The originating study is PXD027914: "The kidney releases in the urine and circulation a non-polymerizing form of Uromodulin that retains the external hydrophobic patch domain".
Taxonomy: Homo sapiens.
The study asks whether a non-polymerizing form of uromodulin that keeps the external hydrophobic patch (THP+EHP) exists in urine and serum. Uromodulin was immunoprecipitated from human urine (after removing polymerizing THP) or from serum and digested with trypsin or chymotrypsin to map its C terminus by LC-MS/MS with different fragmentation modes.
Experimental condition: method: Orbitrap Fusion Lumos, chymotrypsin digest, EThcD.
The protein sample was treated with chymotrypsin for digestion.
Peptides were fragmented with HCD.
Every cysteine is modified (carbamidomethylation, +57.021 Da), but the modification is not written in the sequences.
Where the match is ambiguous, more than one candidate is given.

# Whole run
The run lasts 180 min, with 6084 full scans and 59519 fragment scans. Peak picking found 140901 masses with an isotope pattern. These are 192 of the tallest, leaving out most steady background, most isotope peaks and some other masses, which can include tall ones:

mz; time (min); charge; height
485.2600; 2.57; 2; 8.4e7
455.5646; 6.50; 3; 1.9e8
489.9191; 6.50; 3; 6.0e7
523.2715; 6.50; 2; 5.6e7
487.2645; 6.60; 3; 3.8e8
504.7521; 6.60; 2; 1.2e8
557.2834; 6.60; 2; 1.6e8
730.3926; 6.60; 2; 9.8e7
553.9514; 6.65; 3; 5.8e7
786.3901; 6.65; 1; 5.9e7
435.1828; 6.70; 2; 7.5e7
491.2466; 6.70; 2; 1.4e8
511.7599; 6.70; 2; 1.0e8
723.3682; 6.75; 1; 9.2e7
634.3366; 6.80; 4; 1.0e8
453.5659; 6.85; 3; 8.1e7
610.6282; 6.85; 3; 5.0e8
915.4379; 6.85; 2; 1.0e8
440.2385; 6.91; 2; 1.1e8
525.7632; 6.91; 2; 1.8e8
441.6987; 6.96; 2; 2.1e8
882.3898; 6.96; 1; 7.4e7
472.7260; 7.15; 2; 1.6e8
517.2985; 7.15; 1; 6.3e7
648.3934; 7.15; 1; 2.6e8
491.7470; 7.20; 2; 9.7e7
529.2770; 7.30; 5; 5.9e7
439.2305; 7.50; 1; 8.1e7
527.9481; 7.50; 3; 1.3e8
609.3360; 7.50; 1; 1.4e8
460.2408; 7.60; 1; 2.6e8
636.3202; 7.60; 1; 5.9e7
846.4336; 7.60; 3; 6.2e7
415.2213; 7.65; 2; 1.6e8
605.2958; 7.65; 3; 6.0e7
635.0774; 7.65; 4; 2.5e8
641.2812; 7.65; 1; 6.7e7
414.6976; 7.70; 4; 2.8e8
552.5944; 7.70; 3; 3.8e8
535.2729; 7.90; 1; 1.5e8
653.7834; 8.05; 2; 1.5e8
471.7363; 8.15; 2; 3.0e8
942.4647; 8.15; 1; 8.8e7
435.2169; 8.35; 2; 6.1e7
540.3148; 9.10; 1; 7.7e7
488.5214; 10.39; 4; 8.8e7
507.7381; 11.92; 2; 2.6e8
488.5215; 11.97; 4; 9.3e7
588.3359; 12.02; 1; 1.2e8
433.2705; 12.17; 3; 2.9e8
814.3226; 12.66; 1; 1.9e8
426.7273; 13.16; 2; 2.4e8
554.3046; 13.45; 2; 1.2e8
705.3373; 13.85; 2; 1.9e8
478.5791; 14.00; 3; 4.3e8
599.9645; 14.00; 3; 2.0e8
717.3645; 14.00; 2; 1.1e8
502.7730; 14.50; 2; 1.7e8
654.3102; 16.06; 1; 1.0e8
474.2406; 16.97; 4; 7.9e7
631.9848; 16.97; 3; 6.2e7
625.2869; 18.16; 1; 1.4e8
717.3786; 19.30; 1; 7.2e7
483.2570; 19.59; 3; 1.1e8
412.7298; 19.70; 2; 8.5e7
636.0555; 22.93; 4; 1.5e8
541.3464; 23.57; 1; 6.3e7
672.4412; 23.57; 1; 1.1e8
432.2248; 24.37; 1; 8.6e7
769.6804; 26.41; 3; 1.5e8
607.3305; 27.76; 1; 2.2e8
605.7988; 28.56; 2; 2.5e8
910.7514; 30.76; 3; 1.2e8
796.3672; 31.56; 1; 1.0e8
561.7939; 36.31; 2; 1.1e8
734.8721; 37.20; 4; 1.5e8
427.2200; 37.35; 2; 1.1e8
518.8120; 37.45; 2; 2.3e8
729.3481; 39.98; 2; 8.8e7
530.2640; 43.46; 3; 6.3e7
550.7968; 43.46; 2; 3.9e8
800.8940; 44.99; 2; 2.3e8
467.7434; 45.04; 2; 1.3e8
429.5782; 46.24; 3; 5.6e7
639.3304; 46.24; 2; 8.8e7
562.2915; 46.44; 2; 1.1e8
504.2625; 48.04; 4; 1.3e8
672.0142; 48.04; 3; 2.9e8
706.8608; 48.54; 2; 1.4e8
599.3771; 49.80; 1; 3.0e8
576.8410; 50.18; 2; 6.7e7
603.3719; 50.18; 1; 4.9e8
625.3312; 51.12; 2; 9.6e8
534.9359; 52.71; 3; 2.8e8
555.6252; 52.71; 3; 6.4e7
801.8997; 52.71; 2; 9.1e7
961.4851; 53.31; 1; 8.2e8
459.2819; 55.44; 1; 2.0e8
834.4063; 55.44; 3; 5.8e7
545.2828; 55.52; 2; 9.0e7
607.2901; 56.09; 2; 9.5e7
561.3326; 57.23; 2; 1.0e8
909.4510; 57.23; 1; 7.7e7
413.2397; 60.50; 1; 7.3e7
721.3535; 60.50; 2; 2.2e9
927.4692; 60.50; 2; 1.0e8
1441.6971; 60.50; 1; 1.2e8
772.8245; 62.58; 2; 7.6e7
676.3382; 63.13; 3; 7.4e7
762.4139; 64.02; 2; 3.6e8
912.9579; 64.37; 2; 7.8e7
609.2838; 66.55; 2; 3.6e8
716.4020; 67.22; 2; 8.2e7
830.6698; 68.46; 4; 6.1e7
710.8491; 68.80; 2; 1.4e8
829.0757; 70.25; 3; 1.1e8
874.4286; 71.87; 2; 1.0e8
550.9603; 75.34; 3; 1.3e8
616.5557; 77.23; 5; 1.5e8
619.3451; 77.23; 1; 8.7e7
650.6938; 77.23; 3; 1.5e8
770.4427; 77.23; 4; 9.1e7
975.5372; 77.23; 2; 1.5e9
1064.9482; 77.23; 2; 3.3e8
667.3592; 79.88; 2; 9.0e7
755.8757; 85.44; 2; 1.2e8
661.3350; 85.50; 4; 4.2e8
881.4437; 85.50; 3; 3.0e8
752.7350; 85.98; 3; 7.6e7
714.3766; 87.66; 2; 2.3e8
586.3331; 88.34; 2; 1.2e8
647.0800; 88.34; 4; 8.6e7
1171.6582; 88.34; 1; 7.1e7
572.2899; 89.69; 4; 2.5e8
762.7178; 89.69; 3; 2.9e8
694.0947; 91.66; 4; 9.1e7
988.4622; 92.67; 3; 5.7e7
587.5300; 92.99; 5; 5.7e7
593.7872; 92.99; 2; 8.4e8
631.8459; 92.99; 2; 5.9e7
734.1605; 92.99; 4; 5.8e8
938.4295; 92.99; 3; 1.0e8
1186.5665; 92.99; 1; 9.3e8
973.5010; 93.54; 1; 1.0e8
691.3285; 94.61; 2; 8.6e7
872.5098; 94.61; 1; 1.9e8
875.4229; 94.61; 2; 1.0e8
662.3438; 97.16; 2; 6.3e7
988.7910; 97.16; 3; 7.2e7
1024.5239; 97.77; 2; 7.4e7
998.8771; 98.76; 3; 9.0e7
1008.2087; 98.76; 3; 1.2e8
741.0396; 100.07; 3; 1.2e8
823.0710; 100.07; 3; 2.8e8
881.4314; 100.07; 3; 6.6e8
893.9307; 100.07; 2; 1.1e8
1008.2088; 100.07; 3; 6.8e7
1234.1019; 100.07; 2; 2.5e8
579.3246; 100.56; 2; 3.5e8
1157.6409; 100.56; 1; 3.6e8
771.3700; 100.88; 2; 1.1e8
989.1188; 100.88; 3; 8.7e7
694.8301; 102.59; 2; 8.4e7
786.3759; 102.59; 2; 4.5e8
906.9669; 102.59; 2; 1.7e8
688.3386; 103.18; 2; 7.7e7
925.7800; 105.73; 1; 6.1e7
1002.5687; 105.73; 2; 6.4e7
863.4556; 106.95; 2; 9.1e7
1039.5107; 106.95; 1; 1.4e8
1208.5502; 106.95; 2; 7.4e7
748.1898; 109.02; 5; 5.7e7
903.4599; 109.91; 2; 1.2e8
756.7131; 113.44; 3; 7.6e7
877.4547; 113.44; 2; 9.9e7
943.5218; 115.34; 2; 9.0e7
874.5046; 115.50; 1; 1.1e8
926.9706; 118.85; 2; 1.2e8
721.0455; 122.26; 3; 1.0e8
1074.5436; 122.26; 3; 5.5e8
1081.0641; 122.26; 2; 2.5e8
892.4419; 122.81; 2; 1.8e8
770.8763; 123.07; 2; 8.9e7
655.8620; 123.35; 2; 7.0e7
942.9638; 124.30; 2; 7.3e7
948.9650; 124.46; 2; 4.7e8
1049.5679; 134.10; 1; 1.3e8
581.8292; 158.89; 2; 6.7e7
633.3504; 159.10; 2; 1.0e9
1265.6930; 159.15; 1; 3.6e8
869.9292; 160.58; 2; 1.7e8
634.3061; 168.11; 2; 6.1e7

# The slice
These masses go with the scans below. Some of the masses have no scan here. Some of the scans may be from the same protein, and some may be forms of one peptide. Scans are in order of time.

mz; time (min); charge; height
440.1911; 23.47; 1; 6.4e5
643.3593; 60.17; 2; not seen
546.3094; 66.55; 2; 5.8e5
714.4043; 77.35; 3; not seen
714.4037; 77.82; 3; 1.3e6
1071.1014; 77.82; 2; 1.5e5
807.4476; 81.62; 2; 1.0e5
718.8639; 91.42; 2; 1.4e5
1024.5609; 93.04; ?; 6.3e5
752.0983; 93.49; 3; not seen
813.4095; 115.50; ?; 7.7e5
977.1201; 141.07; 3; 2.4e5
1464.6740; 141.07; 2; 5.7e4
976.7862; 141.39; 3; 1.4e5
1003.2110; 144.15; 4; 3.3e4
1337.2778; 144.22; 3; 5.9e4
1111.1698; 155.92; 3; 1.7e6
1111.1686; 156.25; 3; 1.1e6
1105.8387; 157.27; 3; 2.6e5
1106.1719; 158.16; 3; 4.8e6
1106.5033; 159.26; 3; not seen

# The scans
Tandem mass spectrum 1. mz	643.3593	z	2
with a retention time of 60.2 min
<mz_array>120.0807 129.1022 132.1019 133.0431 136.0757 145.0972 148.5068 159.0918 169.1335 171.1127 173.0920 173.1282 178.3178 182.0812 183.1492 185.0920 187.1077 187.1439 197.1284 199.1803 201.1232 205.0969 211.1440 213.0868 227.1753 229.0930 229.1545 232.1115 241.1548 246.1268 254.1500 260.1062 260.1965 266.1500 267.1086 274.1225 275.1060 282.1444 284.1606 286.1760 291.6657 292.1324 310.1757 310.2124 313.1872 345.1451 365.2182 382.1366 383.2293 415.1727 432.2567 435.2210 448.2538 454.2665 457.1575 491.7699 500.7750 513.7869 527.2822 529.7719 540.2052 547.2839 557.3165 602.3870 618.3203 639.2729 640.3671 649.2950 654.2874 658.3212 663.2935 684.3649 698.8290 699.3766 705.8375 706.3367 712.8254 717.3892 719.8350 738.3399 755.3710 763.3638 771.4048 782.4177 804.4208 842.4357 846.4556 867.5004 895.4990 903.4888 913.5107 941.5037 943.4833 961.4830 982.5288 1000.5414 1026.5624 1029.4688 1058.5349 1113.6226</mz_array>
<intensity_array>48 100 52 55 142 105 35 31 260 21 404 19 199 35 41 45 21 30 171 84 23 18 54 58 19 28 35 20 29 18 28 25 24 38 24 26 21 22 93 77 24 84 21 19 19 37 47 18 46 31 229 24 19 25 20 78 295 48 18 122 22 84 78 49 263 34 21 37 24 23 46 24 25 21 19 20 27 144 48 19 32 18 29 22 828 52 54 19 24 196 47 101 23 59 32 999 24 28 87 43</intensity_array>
ID: TALPVSVADGRIS
Probability: 0.99
Peak labels: 145.0972 is a2, 169.1335 is PV-CO internal, 171.1127 is VA internal, 173.0920 is b2, 183.1492 is LP-CO internal, 187.1077 is VS internal, 197.1284 is PV internal, 201.1232 is y2-H2O, 211.1440 is LP internal, 266.1500 is PVS-H2O internal, 284.1606 is PVS internal, 286.1760 is b3, 310.2124 is LPV internal, 365.2182 is b4-H2O, 383.2293 is b4, 432.2567 is y4, 454.2665 is PVSVA internal, 491.7699 is y10-H2O++, 500.7750 is y10++, 547.2839 is y5, 557.3165 is y11++, 618.3203 is y6, 699.3766 is y7-H2O, 717.3892 is y7, 804.4208 is y8, 903.4888 is y9, 982.5288 is y10-H2O, 1000.5414 is y10, 1113.6226 is y11

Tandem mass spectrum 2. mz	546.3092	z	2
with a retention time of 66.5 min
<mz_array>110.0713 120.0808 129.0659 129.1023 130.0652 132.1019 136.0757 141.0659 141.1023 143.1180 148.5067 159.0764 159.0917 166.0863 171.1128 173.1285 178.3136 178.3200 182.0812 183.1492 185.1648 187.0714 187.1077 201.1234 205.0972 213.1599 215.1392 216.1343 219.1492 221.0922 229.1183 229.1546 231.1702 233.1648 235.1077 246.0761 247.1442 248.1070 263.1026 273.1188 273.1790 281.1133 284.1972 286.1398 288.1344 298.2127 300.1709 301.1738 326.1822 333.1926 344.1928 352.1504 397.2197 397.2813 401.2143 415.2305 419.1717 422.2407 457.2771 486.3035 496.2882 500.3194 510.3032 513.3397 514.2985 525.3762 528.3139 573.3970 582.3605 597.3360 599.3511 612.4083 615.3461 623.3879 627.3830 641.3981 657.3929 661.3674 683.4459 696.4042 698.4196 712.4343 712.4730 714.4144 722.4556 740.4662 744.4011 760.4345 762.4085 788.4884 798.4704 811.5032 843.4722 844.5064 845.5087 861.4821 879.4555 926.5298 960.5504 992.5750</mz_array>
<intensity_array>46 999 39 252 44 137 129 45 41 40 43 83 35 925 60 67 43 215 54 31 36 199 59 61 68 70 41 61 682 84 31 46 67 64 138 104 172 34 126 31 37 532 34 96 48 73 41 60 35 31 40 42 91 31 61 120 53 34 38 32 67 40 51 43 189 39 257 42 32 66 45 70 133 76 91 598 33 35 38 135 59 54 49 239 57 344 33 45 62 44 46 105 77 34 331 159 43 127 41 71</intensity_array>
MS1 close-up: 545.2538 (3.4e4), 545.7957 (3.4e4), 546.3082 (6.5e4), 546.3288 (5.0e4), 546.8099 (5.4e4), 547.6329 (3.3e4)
ID: GASKALLVADF
Probability: 0.99
Peak labels: 120.0808 is immonium F, 129.0659 is b2, 141.0659 is AS-H2O internal, 143.1180 is VA-CO internal, 159.0764 is AS internal, 166.0863 is y1, 171.1128 is VA internal, 185.1648 is LV-CO internal, 187.0714 is AD internal, 213.1599 is LV internal, 216.1343 is SK internal, 263.1026 is y2-H2O, 281.1133 is y2, 284.1972 is LVA internal, 286.1398 is VAD internal, 298.2127 is ALL internal, 326.1822 is b4-H2O, 344.1928 is b4, 352.1504 is y3, 397.2197 is b5-H2O, 397.2813 is ALLV internal, 415.2305 is b5, 500.3194 is a6, 510.3032 is b6-H2O, 528.3139 is b6, 623.3879 is b7-H2O, 641.3981 is b7, 712.4730 is a8, 722.4556 is b8-H2O, 740.4662 is b8, 811.5032 is b9, 926.5298 is b10

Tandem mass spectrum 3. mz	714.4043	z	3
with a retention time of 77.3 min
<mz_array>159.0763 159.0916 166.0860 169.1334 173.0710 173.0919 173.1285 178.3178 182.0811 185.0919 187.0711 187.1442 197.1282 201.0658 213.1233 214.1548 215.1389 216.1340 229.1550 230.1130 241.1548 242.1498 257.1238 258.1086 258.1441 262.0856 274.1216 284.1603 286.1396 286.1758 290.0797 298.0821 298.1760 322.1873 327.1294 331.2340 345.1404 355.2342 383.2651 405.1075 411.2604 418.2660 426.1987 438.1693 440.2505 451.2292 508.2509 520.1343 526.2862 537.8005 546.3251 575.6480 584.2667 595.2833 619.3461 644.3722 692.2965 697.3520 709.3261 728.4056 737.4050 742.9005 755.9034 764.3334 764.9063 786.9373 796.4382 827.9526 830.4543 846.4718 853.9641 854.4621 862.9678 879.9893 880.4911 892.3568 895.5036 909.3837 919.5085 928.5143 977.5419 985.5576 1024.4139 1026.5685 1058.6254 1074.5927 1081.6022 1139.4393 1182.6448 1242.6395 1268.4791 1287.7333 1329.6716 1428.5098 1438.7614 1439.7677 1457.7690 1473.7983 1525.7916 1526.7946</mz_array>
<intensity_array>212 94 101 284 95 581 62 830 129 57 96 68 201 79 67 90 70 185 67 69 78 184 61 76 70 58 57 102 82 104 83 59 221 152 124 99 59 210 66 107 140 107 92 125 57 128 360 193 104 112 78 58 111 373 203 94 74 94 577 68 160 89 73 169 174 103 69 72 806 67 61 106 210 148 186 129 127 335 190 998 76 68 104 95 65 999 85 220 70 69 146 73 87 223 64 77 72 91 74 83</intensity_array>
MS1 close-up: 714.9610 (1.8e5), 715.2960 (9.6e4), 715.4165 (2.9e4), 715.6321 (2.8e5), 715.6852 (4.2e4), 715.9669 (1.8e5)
Against scan 1, the neutral mass is about 855.49 Da heavier. Shared peaks include scan 1's b2 and b3. Moved by the same mass, divided by the ion's charge: scan 1's y4 to 1287.7333 (y13 here), y6 to 1473.7983 (y15 here), y10++ to 928.5143 (y19++ here).
ID: TALPVSVADGRISVTQGASKAL
Probability: 0.90
Peak labels: 173.0919 is b2, 257.1238 is QGA internal, 258.1441 is SVA internal, 284.1603 is PVS internal, 286.1396 is VAD internal, 286.1758 is b3, 331.2340 is y3, 418.2660 is y4, 546.3251 is y6, 619.3461 is y19+++, 644.3722 is y13++, 728.4056 is y15-H2O++, 737.4050 is y15++, 786.9373 is y16++, 830.4543 is y17++, 853.9641 is b18-NH3++, 854.4621 is b9, 879.9893 is y18++, 880.4911 is y18++ isotope, 919.5085 is y19-H2O++, 928.5143 is y19++, 1287.7333 is y13, 1473.7983 is y15

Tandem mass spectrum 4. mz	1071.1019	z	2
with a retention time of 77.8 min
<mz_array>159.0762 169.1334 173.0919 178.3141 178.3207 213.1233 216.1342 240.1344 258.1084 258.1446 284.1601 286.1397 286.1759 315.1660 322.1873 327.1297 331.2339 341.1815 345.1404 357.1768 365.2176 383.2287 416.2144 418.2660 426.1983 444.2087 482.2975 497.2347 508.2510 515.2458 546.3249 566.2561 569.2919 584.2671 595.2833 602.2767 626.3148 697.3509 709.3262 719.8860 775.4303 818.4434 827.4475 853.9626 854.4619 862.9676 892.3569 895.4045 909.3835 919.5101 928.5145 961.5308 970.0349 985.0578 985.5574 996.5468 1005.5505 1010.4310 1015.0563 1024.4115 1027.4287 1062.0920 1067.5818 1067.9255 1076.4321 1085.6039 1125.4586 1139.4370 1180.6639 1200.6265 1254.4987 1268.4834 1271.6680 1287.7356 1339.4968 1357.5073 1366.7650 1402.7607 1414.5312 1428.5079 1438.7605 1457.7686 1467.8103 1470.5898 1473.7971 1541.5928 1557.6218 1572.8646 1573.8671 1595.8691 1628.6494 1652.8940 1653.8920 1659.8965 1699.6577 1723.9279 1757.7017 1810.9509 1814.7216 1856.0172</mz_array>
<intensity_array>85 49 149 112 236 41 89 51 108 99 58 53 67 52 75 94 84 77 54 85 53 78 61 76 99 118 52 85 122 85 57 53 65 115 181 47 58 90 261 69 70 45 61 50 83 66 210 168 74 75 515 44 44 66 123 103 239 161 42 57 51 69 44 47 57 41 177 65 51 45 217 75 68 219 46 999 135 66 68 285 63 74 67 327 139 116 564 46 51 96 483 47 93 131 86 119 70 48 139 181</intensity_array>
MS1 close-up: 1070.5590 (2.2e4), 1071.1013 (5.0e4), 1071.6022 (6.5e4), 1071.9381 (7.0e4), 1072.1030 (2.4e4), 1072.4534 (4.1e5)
Same neutral mass as scan 3, in a different charge state and at about the same time. The peaks in common include that scan's b3, b9, y3, y4, y6, y13, y15 and y19++.
ID: TALPVSVADGRISVTQGASKAL
Probability: 0.99
Peak labels: 173.0919 is b2, 240.1344 is SVA-H2O internal, 258.1446 is SVA internal, 284.1601 is PVS internal, 286.1397 is VAD internal, 286.1759 is b3, 331.2339 is y3, 365.2176 is b4-H2O, 383.2287 is b4, 416.2144 is SVTQ internal, 418.2660 is y4, 482.2975 is b5, 546.3249 is y6, 569.2919 is PVSVAD internal, 775.4303 is y8, 818.4434 is b17-NH3++, 853.9626 is b18-NH3++, 854.4619 is b9, 919.5101 is y19-H2O++, 928.5145 is y19++, 961.5308 is y10, 970.0349 is b20++, 985.0578 is y20++, 985.5574 is y20++ isotope, 996.5468 is b21-H2O++, 1005.5505 is b21++, 1062.0920 is precursor-H2O++, 1067.5818 is b11, 1180.6639 is b12, 1287.7356 is y13, 1366.7650 is b14, 1402.7607 is y14, 1467.8103 is b15, 1473.7971 is y15, 1572.8646 is y16, 1573.8671 is y16 isotope, 1595.8691 is b16, 1652.8940 is b17, 1653.8920 is b17 isotope, 1659.8965 is y17, 1723.9279 is b18, 1810.9509 is b19, 1856.0172 is y19

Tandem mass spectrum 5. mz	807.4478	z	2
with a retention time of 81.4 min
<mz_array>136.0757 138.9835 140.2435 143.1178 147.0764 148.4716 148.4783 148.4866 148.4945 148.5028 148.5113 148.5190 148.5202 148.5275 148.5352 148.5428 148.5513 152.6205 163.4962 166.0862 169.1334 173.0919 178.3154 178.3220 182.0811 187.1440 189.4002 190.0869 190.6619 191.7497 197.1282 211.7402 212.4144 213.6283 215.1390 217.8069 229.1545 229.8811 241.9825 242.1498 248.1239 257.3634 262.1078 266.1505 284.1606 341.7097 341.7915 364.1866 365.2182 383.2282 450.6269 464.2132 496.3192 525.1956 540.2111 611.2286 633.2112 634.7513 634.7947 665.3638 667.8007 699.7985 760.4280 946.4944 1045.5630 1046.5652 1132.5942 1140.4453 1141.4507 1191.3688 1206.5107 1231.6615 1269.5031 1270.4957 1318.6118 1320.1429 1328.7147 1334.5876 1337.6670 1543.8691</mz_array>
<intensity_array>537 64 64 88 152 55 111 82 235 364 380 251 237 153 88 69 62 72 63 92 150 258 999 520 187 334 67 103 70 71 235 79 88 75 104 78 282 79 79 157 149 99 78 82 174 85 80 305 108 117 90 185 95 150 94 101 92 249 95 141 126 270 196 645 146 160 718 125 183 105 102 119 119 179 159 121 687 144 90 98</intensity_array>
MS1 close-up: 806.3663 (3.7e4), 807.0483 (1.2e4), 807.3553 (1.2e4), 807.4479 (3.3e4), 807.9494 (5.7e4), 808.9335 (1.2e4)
Against scan 1, the neutral mass is about 328.18 Da heavier. Shared peaks include that scan's b2 and b4. Shifted by that mass: scan 1's y4 to 760.4280 (y7 here), y6 to 946.4944 (y9 here), y7 to 1045.5630 (y10 here), y8 to 1132.5942 (y11 here), y9 to 1231.6615 (y12 here).
ID: TALPVSVADGRISVTQ
Probability: 0.99
Peak labels: 147.0764 is y1, 173.0919 is b2, 248.1239 is y2, 266.1505 is PVS-H2O internal, 284.1606 is PVS internal, 365.2182 is b4-H2O, 383.2282 is b4, 760.4280 is y7, 946.4944 is y9, 1045.5630 is y10, 1046.5652 is y10 isotope, 1132.5942 is y11, 1231.6615 is y12, 1328.7147 is y13

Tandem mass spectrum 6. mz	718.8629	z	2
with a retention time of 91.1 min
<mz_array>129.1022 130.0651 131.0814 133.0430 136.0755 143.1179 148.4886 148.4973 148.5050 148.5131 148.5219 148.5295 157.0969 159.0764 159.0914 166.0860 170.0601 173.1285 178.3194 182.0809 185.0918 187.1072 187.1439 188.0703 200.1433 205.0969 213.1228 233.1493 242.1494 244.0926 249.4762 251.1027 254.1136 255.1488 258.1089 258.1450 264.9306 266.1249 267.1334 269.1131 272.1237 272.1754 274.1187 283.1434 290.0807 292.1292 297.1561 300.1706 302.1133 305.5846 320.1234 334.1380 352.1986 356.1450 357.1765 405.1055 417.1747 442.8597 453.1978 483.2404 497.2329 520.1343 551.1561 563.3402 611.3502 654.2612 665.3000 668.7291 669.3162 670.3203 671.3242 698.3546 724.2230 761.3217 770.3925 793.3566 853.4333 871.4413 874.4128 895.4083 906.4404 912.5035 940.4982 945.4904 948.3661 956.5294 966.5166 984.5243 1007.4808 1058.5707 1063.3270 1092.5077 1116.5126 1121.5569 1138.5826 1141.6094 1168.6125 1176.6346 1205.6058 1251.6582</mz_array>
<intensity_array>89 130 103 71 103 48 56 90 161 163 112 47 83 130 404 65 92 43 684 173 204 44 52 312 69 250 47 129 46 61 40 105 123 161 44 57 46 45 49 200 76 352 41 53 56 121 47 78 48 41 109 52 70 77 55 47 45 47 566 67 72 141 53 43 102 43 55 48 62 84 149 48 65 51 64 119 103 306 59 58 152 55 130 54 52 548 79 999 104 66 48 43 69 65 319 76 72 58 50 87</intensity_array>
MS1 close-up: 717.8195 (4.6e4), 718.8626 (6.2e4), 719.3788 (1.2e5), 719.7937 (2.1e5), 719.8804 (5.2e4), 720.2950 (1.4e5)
ID: NWRVDVTLPSSY
Probability: 0.99
Peak labels: 136.0755 is immonium Y, 159.0914 is immonium W, 182.0809 is y1, 251.1027 is y2-H2O, 254.1136 is PSS-H2O internal, 269.1131 is y2, 272.1237 is PSS internal, 356.1450 is y3, 453.1978 is y4, 671.3242 is b5, 770.3925 is b6, 853.4333 is b7-H2O, 871.4413 is b7, 956.5294 is a8, 966.5166 is b8-H2O, 984.5243 is b8, 1168.6125 is b10

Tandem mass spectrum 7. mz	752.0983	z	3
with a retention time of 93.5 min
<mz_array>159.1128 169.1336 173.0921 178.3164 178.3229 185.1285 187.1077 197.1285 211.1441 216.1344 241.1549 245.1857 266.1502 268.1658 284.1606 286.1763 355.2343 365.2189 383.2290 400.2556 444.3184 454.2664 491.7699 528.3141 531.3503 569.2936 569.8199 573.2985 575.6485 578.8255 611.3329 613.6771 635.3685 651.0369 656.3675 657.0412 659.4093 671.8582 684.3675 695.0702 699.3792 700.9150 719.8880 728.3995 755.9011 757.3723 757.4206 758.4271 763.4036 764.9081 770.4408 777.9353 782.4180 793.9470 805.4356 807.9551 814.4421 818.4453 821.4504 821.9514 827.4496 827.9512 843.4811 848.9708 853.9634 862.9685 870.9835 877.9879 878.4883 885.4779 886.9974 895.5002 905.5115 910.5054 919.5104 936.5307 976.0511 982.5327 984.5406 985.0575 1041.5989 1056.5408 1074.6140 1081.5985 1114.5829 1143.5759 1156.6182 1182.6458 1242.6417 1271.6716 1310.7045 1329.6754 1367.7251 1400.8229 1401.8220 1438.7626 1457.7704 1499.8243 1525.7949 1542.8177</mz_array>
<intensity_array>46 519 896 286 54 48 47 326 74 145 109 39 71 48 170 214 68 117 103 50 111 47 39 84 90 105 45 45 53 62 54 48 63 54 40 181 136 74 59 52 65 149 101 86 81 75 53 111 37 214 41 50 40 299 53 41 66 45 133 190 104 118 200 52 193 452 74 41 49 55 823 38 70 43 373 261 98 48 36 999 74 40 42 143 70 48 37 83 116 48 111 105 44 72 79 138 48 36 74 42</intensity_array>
Compared with scan 3, this peptide measures about 113.08 Da heavier. The peaks in common include scan 3's b2 and b3. Shifted by that mass, divided by the ion's charge: scan 3's y3 to 444.3184 (y4 here), y4 to 531.3503 (y5 here), y6 to 659.4093 (y7 here), y13 to 1400.8229 (y14 here), y13++ to 700.9150 (y14++ here).
ID: TALPVSVADGRISVTQGASKALL
Probability: 0.99
Peak labels: 159.1128 is VS-CO internal, 169.1336 is PV-CO internal, 173.0921 is b2, 185.1285 is AL internal, 187.1077 is VS internal, 197.1285 is PV internal, 211.1441 is LP internal, 216.1344 is SK internal, 245.1857 is y2, 266.1502 is PVS-H2O internal, 268.1658 is b3-H2O, 284.1606 is PVS internal, 286.1763 is b3, 355.2343 is a4, 365.2189 is b4-H2O, 383.2290 is b4, 400.2556 is SKAL internal, 444.3184 is y4, 454.2664 is PVSVA internal, 531.3503 is y5, 569.2936 is PVSVAD internal, 657.0412 is y20+++, 659.4093 is y7, 700.9150 is y14++, 758.4271 is y15++, 770.4408 is y8-NH3, 793.9470 is y16++, 818.4453 is b17-NH3++, 843.4811 is y17++, 853.9634 is b18-NH3++, 877.9879 is y18-H2O++, 878.4883 is y18-NH3++, 886.9974 is y18++, 936.5307 is y19++, 976.0511 is y20-H2O++, 985.0575 is y20++, 1041.5989 is y21++, 1074.6140 is y11, 1400.8229 is y14, 1401.8220 is y14 isotope

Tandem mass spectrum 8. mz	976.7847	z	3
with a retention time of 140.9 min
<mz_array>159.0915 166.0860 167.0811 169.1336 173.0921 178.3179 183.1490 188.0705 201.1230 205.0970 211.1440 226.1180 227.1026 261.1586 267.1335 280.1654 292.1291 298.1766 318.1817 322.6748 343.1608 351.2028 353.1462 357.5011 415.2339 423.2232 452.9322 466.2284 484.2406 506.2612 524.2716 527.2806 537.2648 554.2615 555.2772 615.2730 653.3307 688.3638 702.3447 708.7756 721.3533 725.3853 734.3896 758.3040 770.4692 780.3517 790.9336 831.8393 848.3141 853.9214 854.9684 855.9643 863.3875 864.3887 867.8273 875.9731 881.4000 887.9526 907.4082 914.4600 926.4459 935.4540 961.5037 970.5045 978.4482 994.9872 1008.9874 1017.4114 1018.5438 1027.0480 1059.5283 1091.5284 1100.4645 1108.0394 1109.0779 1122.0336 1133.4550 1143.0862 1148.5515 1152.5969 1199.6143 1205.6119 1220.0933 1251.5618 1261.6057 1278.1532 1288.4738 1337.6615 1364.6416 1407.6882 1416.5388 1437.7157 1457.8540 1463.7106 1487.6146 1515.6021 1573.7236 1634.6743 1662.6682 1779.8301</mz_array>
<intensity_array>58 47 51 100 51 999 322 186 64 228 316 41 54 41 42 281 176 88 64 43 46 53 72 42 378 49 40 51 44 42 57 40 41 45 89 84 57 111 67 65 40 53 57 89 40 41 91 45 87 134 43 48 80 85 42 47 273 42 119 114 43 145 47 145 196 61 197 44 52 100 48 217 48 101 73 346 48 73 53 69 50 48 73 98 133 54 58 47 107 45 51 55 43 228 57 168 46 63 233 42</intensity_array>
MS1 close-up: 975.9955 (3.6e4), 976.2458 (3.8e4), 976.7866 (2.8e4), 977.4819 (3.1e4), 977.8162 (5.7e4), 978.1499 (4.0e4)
ID: CGNMDRNPNNDQVFPN[+0.9840]GTLAPSIPIW
Probability: 0.90
Peak labels: 159.0915 is immonium W, 205.0970 is y1, 318.1817 is y2, 415.2339 is y3, 708.7756 is b12++, 758.3040 is b13++, 831.8393 is b14++, 848.3141 is b7, 1100.4645 is b20-NH3++, 1152.5969 is y11-NH3, 1288.4738 is b11, 1416.5388 is b12, 1487.6146 is a13, 1515.6021 is b13, 1634.6743 is a14, 1662.6682 is b14

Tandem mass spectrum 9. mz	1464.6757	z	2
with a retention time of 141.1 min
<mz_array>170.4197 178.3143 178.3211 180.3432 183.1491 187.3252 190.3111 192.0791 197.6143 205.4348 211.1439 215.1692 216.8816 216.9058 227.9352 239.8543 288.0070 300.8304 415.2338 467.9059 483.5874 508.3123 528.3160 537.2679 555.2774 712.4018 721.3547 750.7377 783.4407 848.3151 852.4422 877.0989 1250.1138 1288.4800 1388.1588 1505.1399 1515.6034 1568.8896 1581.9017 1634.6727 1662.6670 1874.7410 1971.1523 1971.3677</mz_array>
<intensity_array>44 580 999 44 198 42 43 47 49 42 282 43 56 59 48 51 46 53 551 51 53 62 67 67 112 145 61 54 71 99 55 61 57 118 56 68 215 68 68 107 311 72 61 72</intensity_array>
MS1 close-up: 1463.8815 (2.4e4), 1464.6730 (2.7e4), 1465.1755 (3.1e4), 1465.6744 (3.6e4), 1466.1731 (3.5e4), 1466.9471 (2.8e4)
Same neutral mass as scan 8, in a different charge state and at about the same time. Shared peaks include scan 8's b7, b11, b13, b14 and y3.
ID: CGNMDRNPNNDQVFPN[+0.9840]GTLAPSIPIW
Probability: 0.90
Peak labels: 415.2338 is y3, 508.3123 is PSIPI internal, 528.3160 is y4, 555.2774 is PN[+0.9840]GTLA internal, 712.4018 is y6, 783.4407 is y7, 848.3151 is b7, 1288.4800 is b11, 1515.6034 is b13, 1634.6727 is a14, 1662.6670 is b14, 1874.7410 is b16

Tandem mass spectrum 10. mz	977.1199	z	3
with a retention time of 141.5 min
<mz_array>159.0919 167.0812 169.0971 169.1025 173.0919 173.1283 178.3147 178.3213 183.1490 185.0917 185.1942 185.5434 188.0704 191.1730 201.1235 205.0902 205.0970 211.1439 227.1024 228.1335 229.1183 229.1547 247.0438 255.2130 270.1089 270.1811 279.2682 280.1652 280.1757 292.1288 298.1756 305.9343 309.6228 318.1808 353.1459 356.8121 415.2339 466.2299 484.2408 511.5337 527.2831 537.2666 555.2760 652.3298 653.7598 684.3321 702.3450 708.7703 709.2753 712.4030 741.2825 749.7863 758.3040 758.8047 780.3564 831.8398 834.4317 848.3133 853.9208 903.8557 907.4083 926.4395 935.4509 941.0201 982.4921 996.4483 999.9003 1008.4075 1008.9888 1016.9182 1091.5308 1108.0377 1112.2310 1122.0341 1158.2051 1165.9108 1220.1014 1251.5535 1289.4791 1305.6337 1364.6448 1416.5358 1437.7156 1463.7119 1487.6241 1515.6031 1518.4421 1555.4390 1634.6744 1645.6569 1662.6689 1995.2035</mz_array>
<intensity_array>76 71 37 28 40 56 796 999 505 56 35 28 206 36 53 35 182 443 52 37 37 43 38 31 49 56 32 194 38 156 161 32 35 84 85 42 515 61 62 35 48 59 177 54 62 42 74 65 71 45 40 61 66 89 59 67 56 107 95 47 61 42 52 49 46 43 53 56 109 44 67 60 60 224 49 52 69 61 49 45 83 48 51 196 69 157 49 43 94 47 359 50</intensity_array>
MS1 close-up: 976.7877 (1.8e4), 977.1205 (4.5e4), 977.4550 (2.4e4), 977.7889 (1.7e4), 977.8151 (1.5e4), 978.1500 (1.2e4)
ID: CGNMDRNPNNDQVFPN[+0.9840]GTLAPSIPIW at M+1
Probability: 0.90
Peak labels: 159.0919 is immonium W, 205.0970 is y1, 270.1089 is PN[+0.9840]G internal, 280.1652 is PSI-H2O internal, 298.1756 is PSI internal, 318.1808 is y2, 415.2339 is y3, 484.2408 is PN[+0.9840]GTL internal, 555.2760 is PN[+0.9840]GTLA internal, 708.7703 is b12++, 709.2753 is b12++ isotope, 712.4030 is y6, 749.7863 is b13-NH3++, 758.3040 is b13++, 758.8047 is b13++ isotope, 831.8398 is b14++, 848.3133 is b7, 1008.4075 is b18-NH3++, 1016.9182 is b18++, 1416.5358 is b12, 1515.6031 is b13, 1634.6744 is a14, 1645.6569 is b14-NH3, 1662.6689 is b14

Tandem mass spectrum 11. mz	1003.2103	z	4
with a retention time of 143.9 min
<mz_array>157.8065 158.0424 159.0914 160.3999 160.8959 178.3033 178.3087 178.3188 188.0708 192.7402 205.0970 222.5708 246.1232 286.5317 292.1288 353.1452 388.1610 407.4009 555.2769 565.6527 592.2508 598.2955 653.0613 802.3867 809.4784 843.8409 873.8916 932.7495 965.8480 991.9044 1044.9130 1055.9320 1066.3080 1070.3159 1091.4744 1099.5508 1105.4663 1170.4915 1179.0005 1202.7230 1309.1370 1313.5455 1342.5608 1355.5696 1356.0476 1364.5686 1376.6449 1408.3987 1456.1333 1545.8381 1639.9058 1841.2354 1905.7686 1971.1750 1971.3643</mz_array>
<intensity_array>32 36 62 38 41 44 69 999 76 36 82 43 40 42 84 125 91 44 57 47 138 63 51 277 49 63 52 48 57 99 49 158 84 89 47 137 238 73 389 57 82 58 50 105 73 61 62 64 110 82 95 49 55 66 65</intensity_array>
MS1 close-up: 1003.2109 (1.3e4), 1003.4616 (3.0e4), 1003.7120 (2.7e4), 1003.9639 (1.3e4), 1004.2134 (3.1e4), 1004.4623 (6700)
ID: HGAVCGLCGNMDRNPNNDQVFPN[+0.9840]GTLAPSIPIWGGSW
Probability: 0.90
Peak labels: 159.0914 is immonium W, 205.0970 is y1, 292.1288 is y2, 388.1610 is y4-H2O, 555.2769 is PN[+0.9840]GTLA internal, 592.2508 is y5, 598.2955 is PIWGGS internal, 802.3867 is y7, 991.9044 is b18++, 1055.9320 is b19++, 1099.5508 is y10, 1105.4663 is b20++, 1170.4915 is b21-NH3++, 1179.0005 is b21++, 1313.5455 is b24++, 1355.5696 is b25-NH3++, 1456.1333 is b27++

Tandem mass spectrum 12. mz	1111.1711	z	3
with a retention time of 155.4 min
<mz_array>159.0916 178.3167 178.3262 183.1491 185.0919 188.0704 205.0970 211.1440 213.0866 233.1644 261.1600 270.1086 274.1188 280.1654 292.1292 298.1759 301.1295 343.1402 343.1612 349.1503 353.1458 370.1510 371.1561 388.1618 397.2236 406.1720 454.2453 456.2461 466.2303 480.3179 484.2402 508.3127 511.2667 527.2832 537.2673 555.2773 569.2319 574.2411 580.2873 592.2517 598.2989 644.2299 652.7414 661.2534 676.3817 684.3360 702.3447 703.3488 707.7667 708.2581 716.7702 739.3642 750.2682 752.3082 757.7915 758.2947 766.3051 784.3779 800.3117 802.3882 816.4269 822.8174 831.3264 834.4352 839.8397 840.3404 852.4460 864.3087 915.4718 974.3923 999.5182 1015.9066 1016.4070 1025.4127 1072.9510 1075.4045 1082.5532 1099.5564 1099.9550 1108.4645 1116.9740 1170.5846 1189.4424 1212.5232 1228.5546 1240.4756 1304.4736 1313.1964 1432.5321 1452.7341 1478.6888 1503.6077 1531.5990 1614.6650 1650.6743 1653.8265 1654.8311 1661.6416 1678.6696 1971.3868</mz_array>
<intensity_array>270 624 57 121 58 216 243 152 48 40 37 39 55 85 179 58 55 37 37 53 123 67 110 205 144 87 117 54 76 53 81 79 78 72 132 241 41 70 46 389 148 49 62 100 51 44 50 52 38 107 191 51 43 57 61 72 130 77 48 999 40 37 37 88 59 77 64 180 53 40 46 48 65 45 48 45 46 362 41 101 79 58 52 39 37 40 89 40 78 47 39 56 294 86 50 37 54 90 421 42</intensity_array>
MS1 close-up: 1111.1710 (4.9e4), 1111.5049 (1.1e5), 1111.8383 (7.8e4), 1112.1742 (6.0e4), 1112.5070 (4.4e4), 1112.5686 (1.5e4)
Against scan 11, this peptide measures about 678.32 Da lighter. Recurring here: scan 11's y1, y2, y5, y7 and y10. Shifted by that mass, divided by the ion's charge: that scan's b18++ to 652.7414 (b11++ here), b19++ to 716.7702 (b12++ here), b20++ to 766.3051 (b13++ here), b21++ to 839.8397 (b14++ here), b24++ to 974.3923 (b17++ here).
ID: CGNM[+15.9949]DRNPNNDQVFPN[+0.9840]GTLAPSIPIWGGSW
Probability: 0.95
Peak labels: 159.0916 is immonium W, 183.1491 is IP-CO internal, 185.0919 is PS internal, 205.0970 is y1, 211.1440 is IP internal, 213.0866 is PN[+0.9840] internal, 270.1086 is PN[+0.9840]G internal, 274.1188 is y2-H2O, 280.1654 is PSI-H2O internal, 292.1292 is y2, 298.1759 is PSI internal, 301.1295 is WGG internal, 343.1612 is DQV internal, 349.1503 is y3, 371.1561 is PN[+0.9840]GT internal, 388.1618 is y4-H2O, 397.2236 is PIW internal, 406.1720 is y4, 454.2453 is PIWG internal, 484.2402 is PN[+0.9840]GTL internal, 508.3127 is PSIPI internal, 511.2667 is PIWGG internal, 555.2773 is PN[+0.9840]GTLA internal, 569.2319 is PNNDQ internal, 574.2411 is y5-H2O, 592.2517 is y5, 598.2989 is PIWGGS internal, 644.2299 is b11-NH3++, 652.7414 is b11++, 707.7667 is b12-H2O++, 708.2581 is b12-NH3++, 716.7702 is b12++, 750.2682 is b6, 757.7915 is b13-NH3++, 758.2947 is b13-NH3++ isotope, 766.3051 is b13++, 784.3779 is y7-H2O, 800.3117 is b7-CH4SO, 802.3882 is y7, 831.3264 is b14-NH3++, 839.8397 is b14++, 840.3404 is b14++ isotope, 864.3087 is b7, 915.4718 is y8, 974.3923 is b17++, 1015.9066 is b18-H2O++, 1016.4070 is b18-NH3++, 1072.9510 is b19-NH3++, 1075.4045 is b9, 1099.5564 is y10, 1108.4645 is b20-NH3++, 1116.9740 is b20++, 1170.5846 is y11, 1189.4424 is b10, 1240.4756 is b11-CH4SO, 1304.4736 is b11, 1432.5321 is b12, 1503.6077 is a13, 1531.5990 is b13, 1614.6650 is b14-CH4SO, 1650.6743 is a14, 1653.8265 is y16, 1654.8311 is y16 isotope, 1661.6416 is b14-NH3, 1678.6696 is b14

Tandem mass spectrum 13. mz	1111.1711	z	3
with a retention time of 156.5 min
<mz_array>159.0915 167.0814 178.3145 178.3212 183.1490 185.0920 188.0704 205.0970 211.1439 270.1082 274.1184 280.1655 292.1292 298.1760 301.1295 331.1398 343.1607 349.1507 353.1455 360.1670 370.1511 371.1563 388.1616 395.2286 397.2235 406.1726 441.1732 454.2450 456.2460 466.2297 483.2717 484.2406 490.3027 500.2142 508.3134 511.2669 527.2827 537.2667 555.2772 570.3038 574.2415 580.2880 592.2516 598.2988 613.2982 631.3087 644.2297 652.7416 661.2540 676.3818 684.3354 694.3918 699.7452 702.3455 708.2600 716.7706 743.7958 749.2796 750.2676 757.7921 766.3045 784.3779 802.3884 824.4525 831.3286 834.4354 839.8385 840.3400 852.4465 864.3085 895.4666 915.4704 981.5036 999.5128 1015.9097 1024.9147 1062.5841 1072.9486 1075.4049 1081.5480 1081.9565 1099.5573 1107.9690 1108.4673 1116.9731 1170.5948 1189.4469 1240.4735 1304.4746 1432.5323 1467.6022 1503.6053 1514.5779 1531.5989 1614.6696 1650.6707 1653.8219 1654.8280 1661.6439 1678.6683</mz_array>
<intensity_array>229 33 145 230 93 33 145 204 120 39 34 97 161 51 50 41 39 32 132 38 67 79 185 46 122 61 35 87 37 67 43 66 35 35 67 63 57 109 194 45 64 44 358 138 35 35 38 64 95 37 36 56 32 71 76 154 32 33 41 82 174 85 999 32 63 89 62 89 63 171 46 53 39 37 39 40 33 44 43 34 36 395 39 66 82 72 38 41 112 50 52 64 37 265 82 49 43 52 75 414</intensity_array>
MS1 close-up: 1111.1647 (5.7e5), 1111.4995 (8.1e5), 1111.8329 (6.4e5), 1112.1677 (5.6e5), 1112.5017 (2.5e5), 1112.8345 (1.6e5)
The same precursor as scan 12. Shared peaks include that scan's y3, y4, y5, y7, y8, y10, y11 and y16.
ID: CGNM[+15.9949]DRNPNNDQVFPN[+0.9840]GTLAPSIPIWGGSW
Probability: 0.95
Peak labels: 159.0915 is immonium W, 167.0814 is PS-H2O internal, 183.1490 is IP-CO internal, 185.0920 is PS internal, 205.0970 is y1, 211.1439 is IP internal, 270.1082 is PN[+0.9840]G internal, 274.1184 is y2-H2O, 280.1655 is PSI-H2O internal, 292.1292 is y2, 298.1760 is PSI internal, 301.1295 is WGG internal, 331.1398 is y3-H2O, 343.1607 is DQV internal, 349.1507 is y3, 371.1563 is PN[+0.9840]GT internal, 388.1616 is y4-H2O, 395.2286 is PSIP internal, 397.2235 is PIW internal, 406.1726 is y4, 441.1732 is PNND internal, 454.2450 is PIWG internal, 484.2406 is PN[+0.9840]GTL internal, 508.3134 is PSIPI internal, 511.2669 is PIWGG internal, 555.2772 is PN[+0.9840]GTLA internal, 574.2415 is y5-H2O, 592.2516 is y5, 598.2988 is PIWGGS internal, 644.2297 is b11-NH3++, 652.7416 is b11++, 694.3918 is PSIPIW internal, 708.2600 is b12-NH3++, 716.7706 is b12++, 750.2676 is b6, 757.7921 is b13-NH3++, 766.3045 is b13++, 784.3779 is y7-H2O, 802.3884 is y7, 831.3286 is b14-NH3++, 839.8385 is b14++, 840.3400 is b14++ isotope, 864.3085 is b7, 915.4704 is y8, 1015.9097 is b18-H2O++, 1024.9147 is b18++, 1072.9486 is b19-NH3++, 1075.4049 is b9, 1081.5480 is y10-H2O, 1099.5573 is y10, 1107.9690 is b20-H2O++, 1108.4673 is b20-NH3++, 1116.9731 is b20++, 1170.5948 is y11, 1189.4469 is b10, 1240.4735 is b11-CH4SO, 1304.4746 is b11, 1432.5323 is b12, 1467.6022 is b13-CH4SO, 1503.6053 is a13, 1514.5779 is b13-NH3, 1531.5989 is b13, 1614.6696 is b14-CH4SO, 1650.6707 is a14, 1653.8219 is y16, 1654.8280 is y16 isotope, 1661.6439 is b14-NH3, 1678.6683 is b14

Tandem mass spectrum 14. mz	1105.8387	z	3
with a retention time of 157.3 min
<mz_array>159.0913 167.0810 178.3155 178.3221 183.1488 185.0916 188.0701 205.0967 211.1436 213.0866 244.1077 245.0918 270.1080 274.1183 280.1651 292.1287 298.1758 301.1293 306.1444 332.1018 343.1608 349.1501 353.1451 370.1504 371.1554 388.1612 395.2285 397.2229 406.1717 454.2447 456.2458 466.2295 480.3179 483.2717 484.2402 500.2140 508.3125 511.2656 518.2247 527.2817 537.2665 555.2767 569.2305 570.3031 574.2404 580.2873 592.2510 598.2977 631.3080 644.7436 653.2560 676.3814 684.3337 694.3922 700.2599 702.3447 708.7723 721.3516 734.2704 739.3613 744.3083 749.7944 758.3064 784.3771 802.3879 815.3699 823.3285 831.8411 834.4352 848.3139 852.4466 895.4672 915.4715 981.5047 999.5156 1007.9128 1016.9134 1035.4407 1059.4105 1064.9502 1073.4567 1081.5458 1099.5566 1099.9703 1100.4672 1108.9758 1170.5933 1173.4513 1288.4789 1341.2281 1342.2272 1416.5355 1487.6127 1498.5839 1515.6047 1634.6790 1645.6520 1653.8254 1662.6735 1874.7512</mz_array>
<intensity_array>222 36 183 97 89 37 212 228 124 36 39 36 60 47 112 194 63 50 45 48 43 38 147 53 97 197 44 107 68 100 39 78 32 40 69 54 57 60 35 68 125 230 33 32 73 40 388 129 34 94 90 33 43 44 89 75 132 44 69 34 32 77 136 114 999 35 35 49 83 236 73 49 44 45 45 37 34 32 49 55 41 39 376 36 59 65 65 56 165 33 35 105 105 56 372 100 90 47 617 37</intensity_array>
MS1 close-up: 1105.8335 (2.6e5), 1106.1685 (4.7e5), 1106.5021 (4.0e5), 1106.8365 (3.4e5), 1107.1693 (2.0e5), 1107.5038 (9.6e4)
Relative to scan 12, this peptide measures about 16.00 Da lighter. Recurring here: that scan's y3, y4, y5, y7, y8, y10, y11 and y16. Moved by the same mass: that scan's b6 to 734.2704, b7 to 848.3139, b9 to 1059.4105, b10 to 1173.4513, b11 to 1288.4789.
ID: CGNMDRNPNNDQVFPN[+0.9840]GTLAPSIPIWGGSW
Probability: 0.95
Peak labels: 159.0913 is immonium W, 167.0810 is PS-H2O internal, 183.1488 is IP-CO internal, 185.0916 is PS internal, 205.0967 is y1, 211.1436 is IP internal, 213.0866 is PN[+0.9840] internal, 244.1077 is WG internal, 270.1080 is PN[+0.9840]G internal, 274.1183 is y2-H2O, 280.1651 is PSI-H2O internal, 292.1287 is y2, 298.1758 is PSI internal, 301.1293 is WGG internal, 332.1018 is b3, 343.1608 is DQV internal, 349.1501 is y3, 371.1554 is PN[+0.9840]GT internal, 388.1612 is y4-H2O, 395.2285 is PSIP internal, 397.2229 is PIW internal, 406.1717 is y4, 454.2447 is PIWG internal, 484.2402 is PN[+0.9840]GTL internal, 508.3125 is PSIPI internal, 511.2656 is PIWGG internal, 555.2767 is PN[+0.9840]GTLA internal, 569.2305 is PNNDQ internal, 574.2404 is y5-H2O, 592.2510 is y5, 598.2977 is PIWGGS internal, 644.7436 is b11++, 694.3922 is PSIPIW internal, 700.2599 is b12-NH3++, 708.7723 is b12++, 734.2704 is b6, 749.7944 is b13-NH3++, 758.3064 is b13++, 784.3771 is y7-H2O, 802.3879 is y7, 823.3285 is b14-NH3++, 831.8411 is b14++, 848.3139 is b7, 915.4715 is y8, 1007.9128 is b18-H2O++, 1016.9134 is b18++, 1059.4105 is b9, 1064.9502 is b19-NH3++, 1073.4567 is b19++, 1081.5458 is y10-H2O, 1099.5566 is y10, 1099.9703 is b20-H2O++, 1100.4672 is b20-NH3++, 1108.9758 is b20++, 1170.5933 is y11, 1173.4513 is b10, 1288.4789 is b11, 1416.5355 is b12, 1487.6127 is a13, 1498.5839 is b13-NH3, 1515.6047 is b13, 1634.6790 is a14, 1645.6520 is b14-NH3, 1653.8254 is y16, 1662.6735 is b14, 1874.7512 is b16

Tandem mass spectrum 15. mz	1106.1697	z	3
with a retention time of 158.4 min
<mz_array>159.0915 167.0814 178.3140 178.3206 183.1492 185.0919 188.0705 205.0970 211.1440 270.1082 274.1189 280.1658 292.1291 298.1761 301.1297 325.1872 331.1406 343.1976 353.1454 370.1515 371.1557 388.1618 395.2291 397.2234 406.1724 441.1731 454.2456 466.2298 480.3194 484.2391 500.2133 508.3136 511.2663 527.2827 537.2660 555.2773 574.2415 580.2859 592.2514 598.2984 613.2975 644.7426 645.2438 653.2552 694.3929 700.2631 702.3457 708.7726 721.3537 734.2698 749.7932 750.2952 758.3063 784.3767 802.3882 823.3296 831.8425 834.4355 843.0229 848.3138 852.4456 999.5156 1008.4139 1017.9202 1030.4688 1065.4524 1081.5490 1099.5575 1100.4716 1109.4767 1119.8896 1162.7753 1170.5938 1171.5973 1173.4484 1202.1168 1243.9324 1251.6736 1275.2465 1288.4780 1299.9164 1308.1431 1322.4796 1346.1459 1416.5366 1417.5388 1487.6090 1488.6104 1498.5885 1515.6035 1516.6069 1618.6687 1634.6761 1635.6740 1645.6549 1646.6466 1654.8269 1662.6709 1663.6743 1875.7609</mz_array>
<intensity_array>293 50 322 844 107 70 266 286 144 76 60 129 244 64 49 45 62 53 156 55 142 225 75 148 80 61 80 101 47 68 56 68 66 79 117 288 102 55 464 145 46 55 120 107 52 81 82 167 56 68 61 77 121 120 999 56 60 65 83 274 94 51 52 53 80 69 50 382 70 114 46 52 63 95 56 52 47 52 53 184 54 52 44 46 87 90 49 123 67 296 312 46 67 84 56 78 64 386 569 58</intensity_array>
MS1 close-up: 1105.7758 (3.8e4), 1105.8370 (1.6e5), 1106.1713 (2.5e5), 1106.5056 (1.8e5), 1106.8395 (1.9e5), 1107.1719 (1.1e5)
ID: CGNMDRNPNNDQVFPN[+0.9840]GTLAPSIPIWGGSW at M+1
Probability: 0.90
Peak labels: 159.0915 is immonium W, 167.0814 is PS-H2O internal, 183.1492 is IP-CO internal, 185.0919 is PS internal, 205.0970 is y1, 211.1440 is IP internal, 270.1082 is PN[+0.9840]G internal, 274.1189 is y2-H2O, 280.1658 is PSI-H2O internal, 292.1291 is y2, 298.1761 is PSI internal, 301.1297 is WGG internal, 331.1406 is y3-H2O, 343.1976 is GTLA internal, 371.1557 is PN[+0.9840]GT internal, 388.1618 is y4-H2O, 395.2291 is PSIP internal, 397.2234 is PIW internal, 406.1724 is y4, 441.1731 is PNND internal, 454.2456 is PIWG internal, 484.2391 is PN[+0.9840]GTL internal, 508.3136 is PSIPI internal, 511.2663 is PIWGG internal, 555.2773 is PN[+0.9840]GTLA internal, 574.2415 is y5-H2O, 592.2514 is y5, 598.2984 is PIWGGS internal, 644.7426 is b11++, 645.2438 is b11++ isotope, 694.3929 is PSIPIW internal, 700.2631 is b12-NH3++, 708.7726 is b12++, 734.2698 is b6, 749.7932 is b13-NH3++, 750.2952 is b13-NH3++ isotope, 758.3063 is b13++, 784.3767 is y7-H2O, 802.3882 is y7, 823.3296 is b14-NH3++, 831.8425 is b14++, 848.3138 is b7, 1081.5490 is y10-H2O, 1099.5575 is y10, 1100.4716 is b20-NH3++, 1170.5938 is y11, 1171.5973 is y11 isotope, 1173.4484 is b10, 1288.4780 is b11, 1416.5366 is b12, 1417.5388 is b12 isotope, 1487.6090 is a13, 1488.6104 is a13 isotope, 1498.5885 is b13-NH3, 1515.6035 is b13, 1516.6069 is b13 isotope, 1634.6761 is a14, 1635.6740 is a14 isotope, 1645.6549 is b14-NH3, 1646.6466 is b14-NH3 isotope, 1662.6709 is b14, 1663.6743 is b14 isotope

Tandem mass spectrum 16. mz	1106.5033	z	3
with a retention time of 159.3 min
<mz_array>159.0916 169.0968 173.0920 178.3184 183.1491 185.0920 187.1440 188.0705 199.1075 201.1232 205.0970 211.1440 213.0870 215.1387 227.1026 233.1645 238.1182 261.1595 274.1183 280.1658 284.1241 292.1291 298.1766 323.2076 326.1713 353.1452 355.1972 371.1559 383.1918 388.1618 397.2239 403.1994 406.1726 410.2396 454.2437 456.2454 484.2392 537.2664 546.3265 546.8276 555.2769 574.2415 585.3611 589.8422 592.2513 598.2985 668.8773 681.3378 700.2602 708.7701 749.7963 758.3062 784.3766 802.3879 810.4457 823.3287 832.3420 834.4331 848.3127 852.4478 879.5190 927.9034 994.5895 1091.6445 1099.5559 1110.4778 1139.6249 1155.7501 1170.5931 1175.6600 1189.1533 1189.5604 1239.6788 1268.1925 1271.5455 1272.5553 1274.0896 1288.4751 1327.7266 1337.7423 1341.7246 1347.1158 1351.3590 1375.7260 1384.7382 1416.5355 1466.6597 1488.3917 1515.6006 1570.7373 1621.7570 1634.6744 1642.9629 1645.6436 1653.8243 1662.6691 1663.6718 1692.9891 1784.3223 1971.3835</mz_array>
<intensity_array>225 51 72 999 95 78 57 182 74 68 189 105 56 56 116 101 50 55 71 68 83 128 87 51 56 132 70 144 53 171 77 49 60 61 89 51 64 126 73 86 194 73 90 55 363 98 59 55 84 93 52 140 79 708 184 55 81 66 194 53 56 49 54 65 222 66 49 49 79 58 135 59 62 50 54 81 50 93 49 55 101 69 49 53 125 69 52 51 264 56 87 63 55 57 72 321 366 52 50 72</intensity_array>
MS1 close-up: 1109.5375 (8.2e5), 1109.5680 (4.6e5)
ID: CGNMDRNPNNDQVFPN[+0.9840]GTLAPSIPIWGGSW at M+2
Probability: 0.90
Peak labels: 159.0916 is immonium W, 205.0970 is y1, 274.1183 is y2-H2O, 280.1658 is PSI-H2O internal, 292.1291 is y2, 298.1766 is PSI internal, 371.1559 is PN[+0.9840]GT internal, 388.1618 is y4-H2O, 397.2239 is PIW internal, 406.1726 is y4, 454.2437 is PIWG internal, 484.2392 is PN[+0.9840]GTL internal, 555.2769 is PN[+0.9840]GTLA internal, 574.2415 is y5-H2O, 592.2513 is y5, 598.2985 is PIWGGS internal, 700.2602 is b12-NH3++, 708.7701 is b12++, 749.7963 is b13-NH3++, 758.3062 is b13++, 784.3766 is y7-H2O, 802.3879 is y7, 823.3287 is b14-NH3++, 848.3127 is b7, 1099.5559 is y10, 1170.5931 is y11, 1288.4751 is b11, 1416.5355 is b12, 1515.6006 is b13, 1634.6744 is a14, 1645.6436 is b14-NH3, 1653.8243 is y16, 1662.6691 is b14, 1663.6718 is b14 isotope

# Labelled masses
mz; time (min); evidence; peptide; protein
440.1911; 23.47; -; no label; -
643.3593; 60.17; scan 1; TALPVSVADGRIS; FCGBP
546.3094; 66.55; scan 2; GASKALLVADF; FCGBP
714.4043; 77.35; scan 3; TALPVSVADGRISVTQGASKAL; FCGBP
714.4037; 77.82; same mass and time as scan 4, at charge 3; TALPVSVADGRISVTQGASKAL; FCGBP
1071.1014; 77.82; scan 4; TALPVSVADGRISVTQGASKAL; FCGBP
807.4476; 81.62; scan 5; TALPVSVADGRISVTQ; FCGBP
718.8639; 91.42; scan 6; NWRVDVTLPSSY; FCGBP
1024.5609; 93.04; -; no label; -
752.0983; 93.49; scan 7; TALPVSVADGRISVTQGASKALL; FCGBP
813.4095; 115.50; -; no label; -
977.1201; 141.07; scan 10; CGNMDRNPNNDQVFPN[+0.9840]GTLAPSIPIW at M+1; FCGBP
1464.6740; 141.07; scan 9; CGNMDRNPNNDQVFPN[+0.9840]GTLAPSIPIW; FCGBP
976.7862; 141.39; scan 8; CGNMDRNPNNDQVFPN[+0.9840]GTLAPSIPIW; FCGBP
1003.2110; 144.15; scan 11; HGAVCGLCGNMDRNPNNDQVFPN[+0.9840]GTLAPSIPIWGGSW; FCGBP
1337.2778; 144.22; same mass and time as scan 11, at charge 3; HGAVCGLCGNMDRNPNNDQVFPN[+0.9840]GTLAPSIPIWGGSW; FCGBP
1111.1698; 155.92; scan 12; CGNM[+15.9949]DRNPNNDQVFPN[+0.9840]GTLAPSIPIWGGSW; FCGBP
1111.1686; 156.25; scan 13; CGNM[+15.9949]DRNPNNDQVFPN[+0.9840]GTLAPSIPIWGGSW; FCGBP
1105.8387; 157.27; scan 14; CGNMDRNPNNDQVFPN[+0.9840]GTLAPSIPIWGGSW; FCGBP
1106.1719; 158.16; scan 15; CGNMDRNPNNDQVFPN[+0.9840]GTLAPSIPIWGGSW at M+1; FCGBP
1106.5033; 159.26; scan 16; CGNMDRNPNNDQVFPN[+0.9840]GTLAPSIPIWGGSW at M+2; FCGBP

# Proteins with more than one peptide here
- Scans 1, 2, 3, 4, 5, 6, 7, 8, 9, 10, 11, 12, 13, 14, 15 and 16: 9 peptides of IgGFc-binding protein (FCGBP, Q9Y6R7). These scans cover residues 1761-1787 and 1796-1844 of its 5405 residues.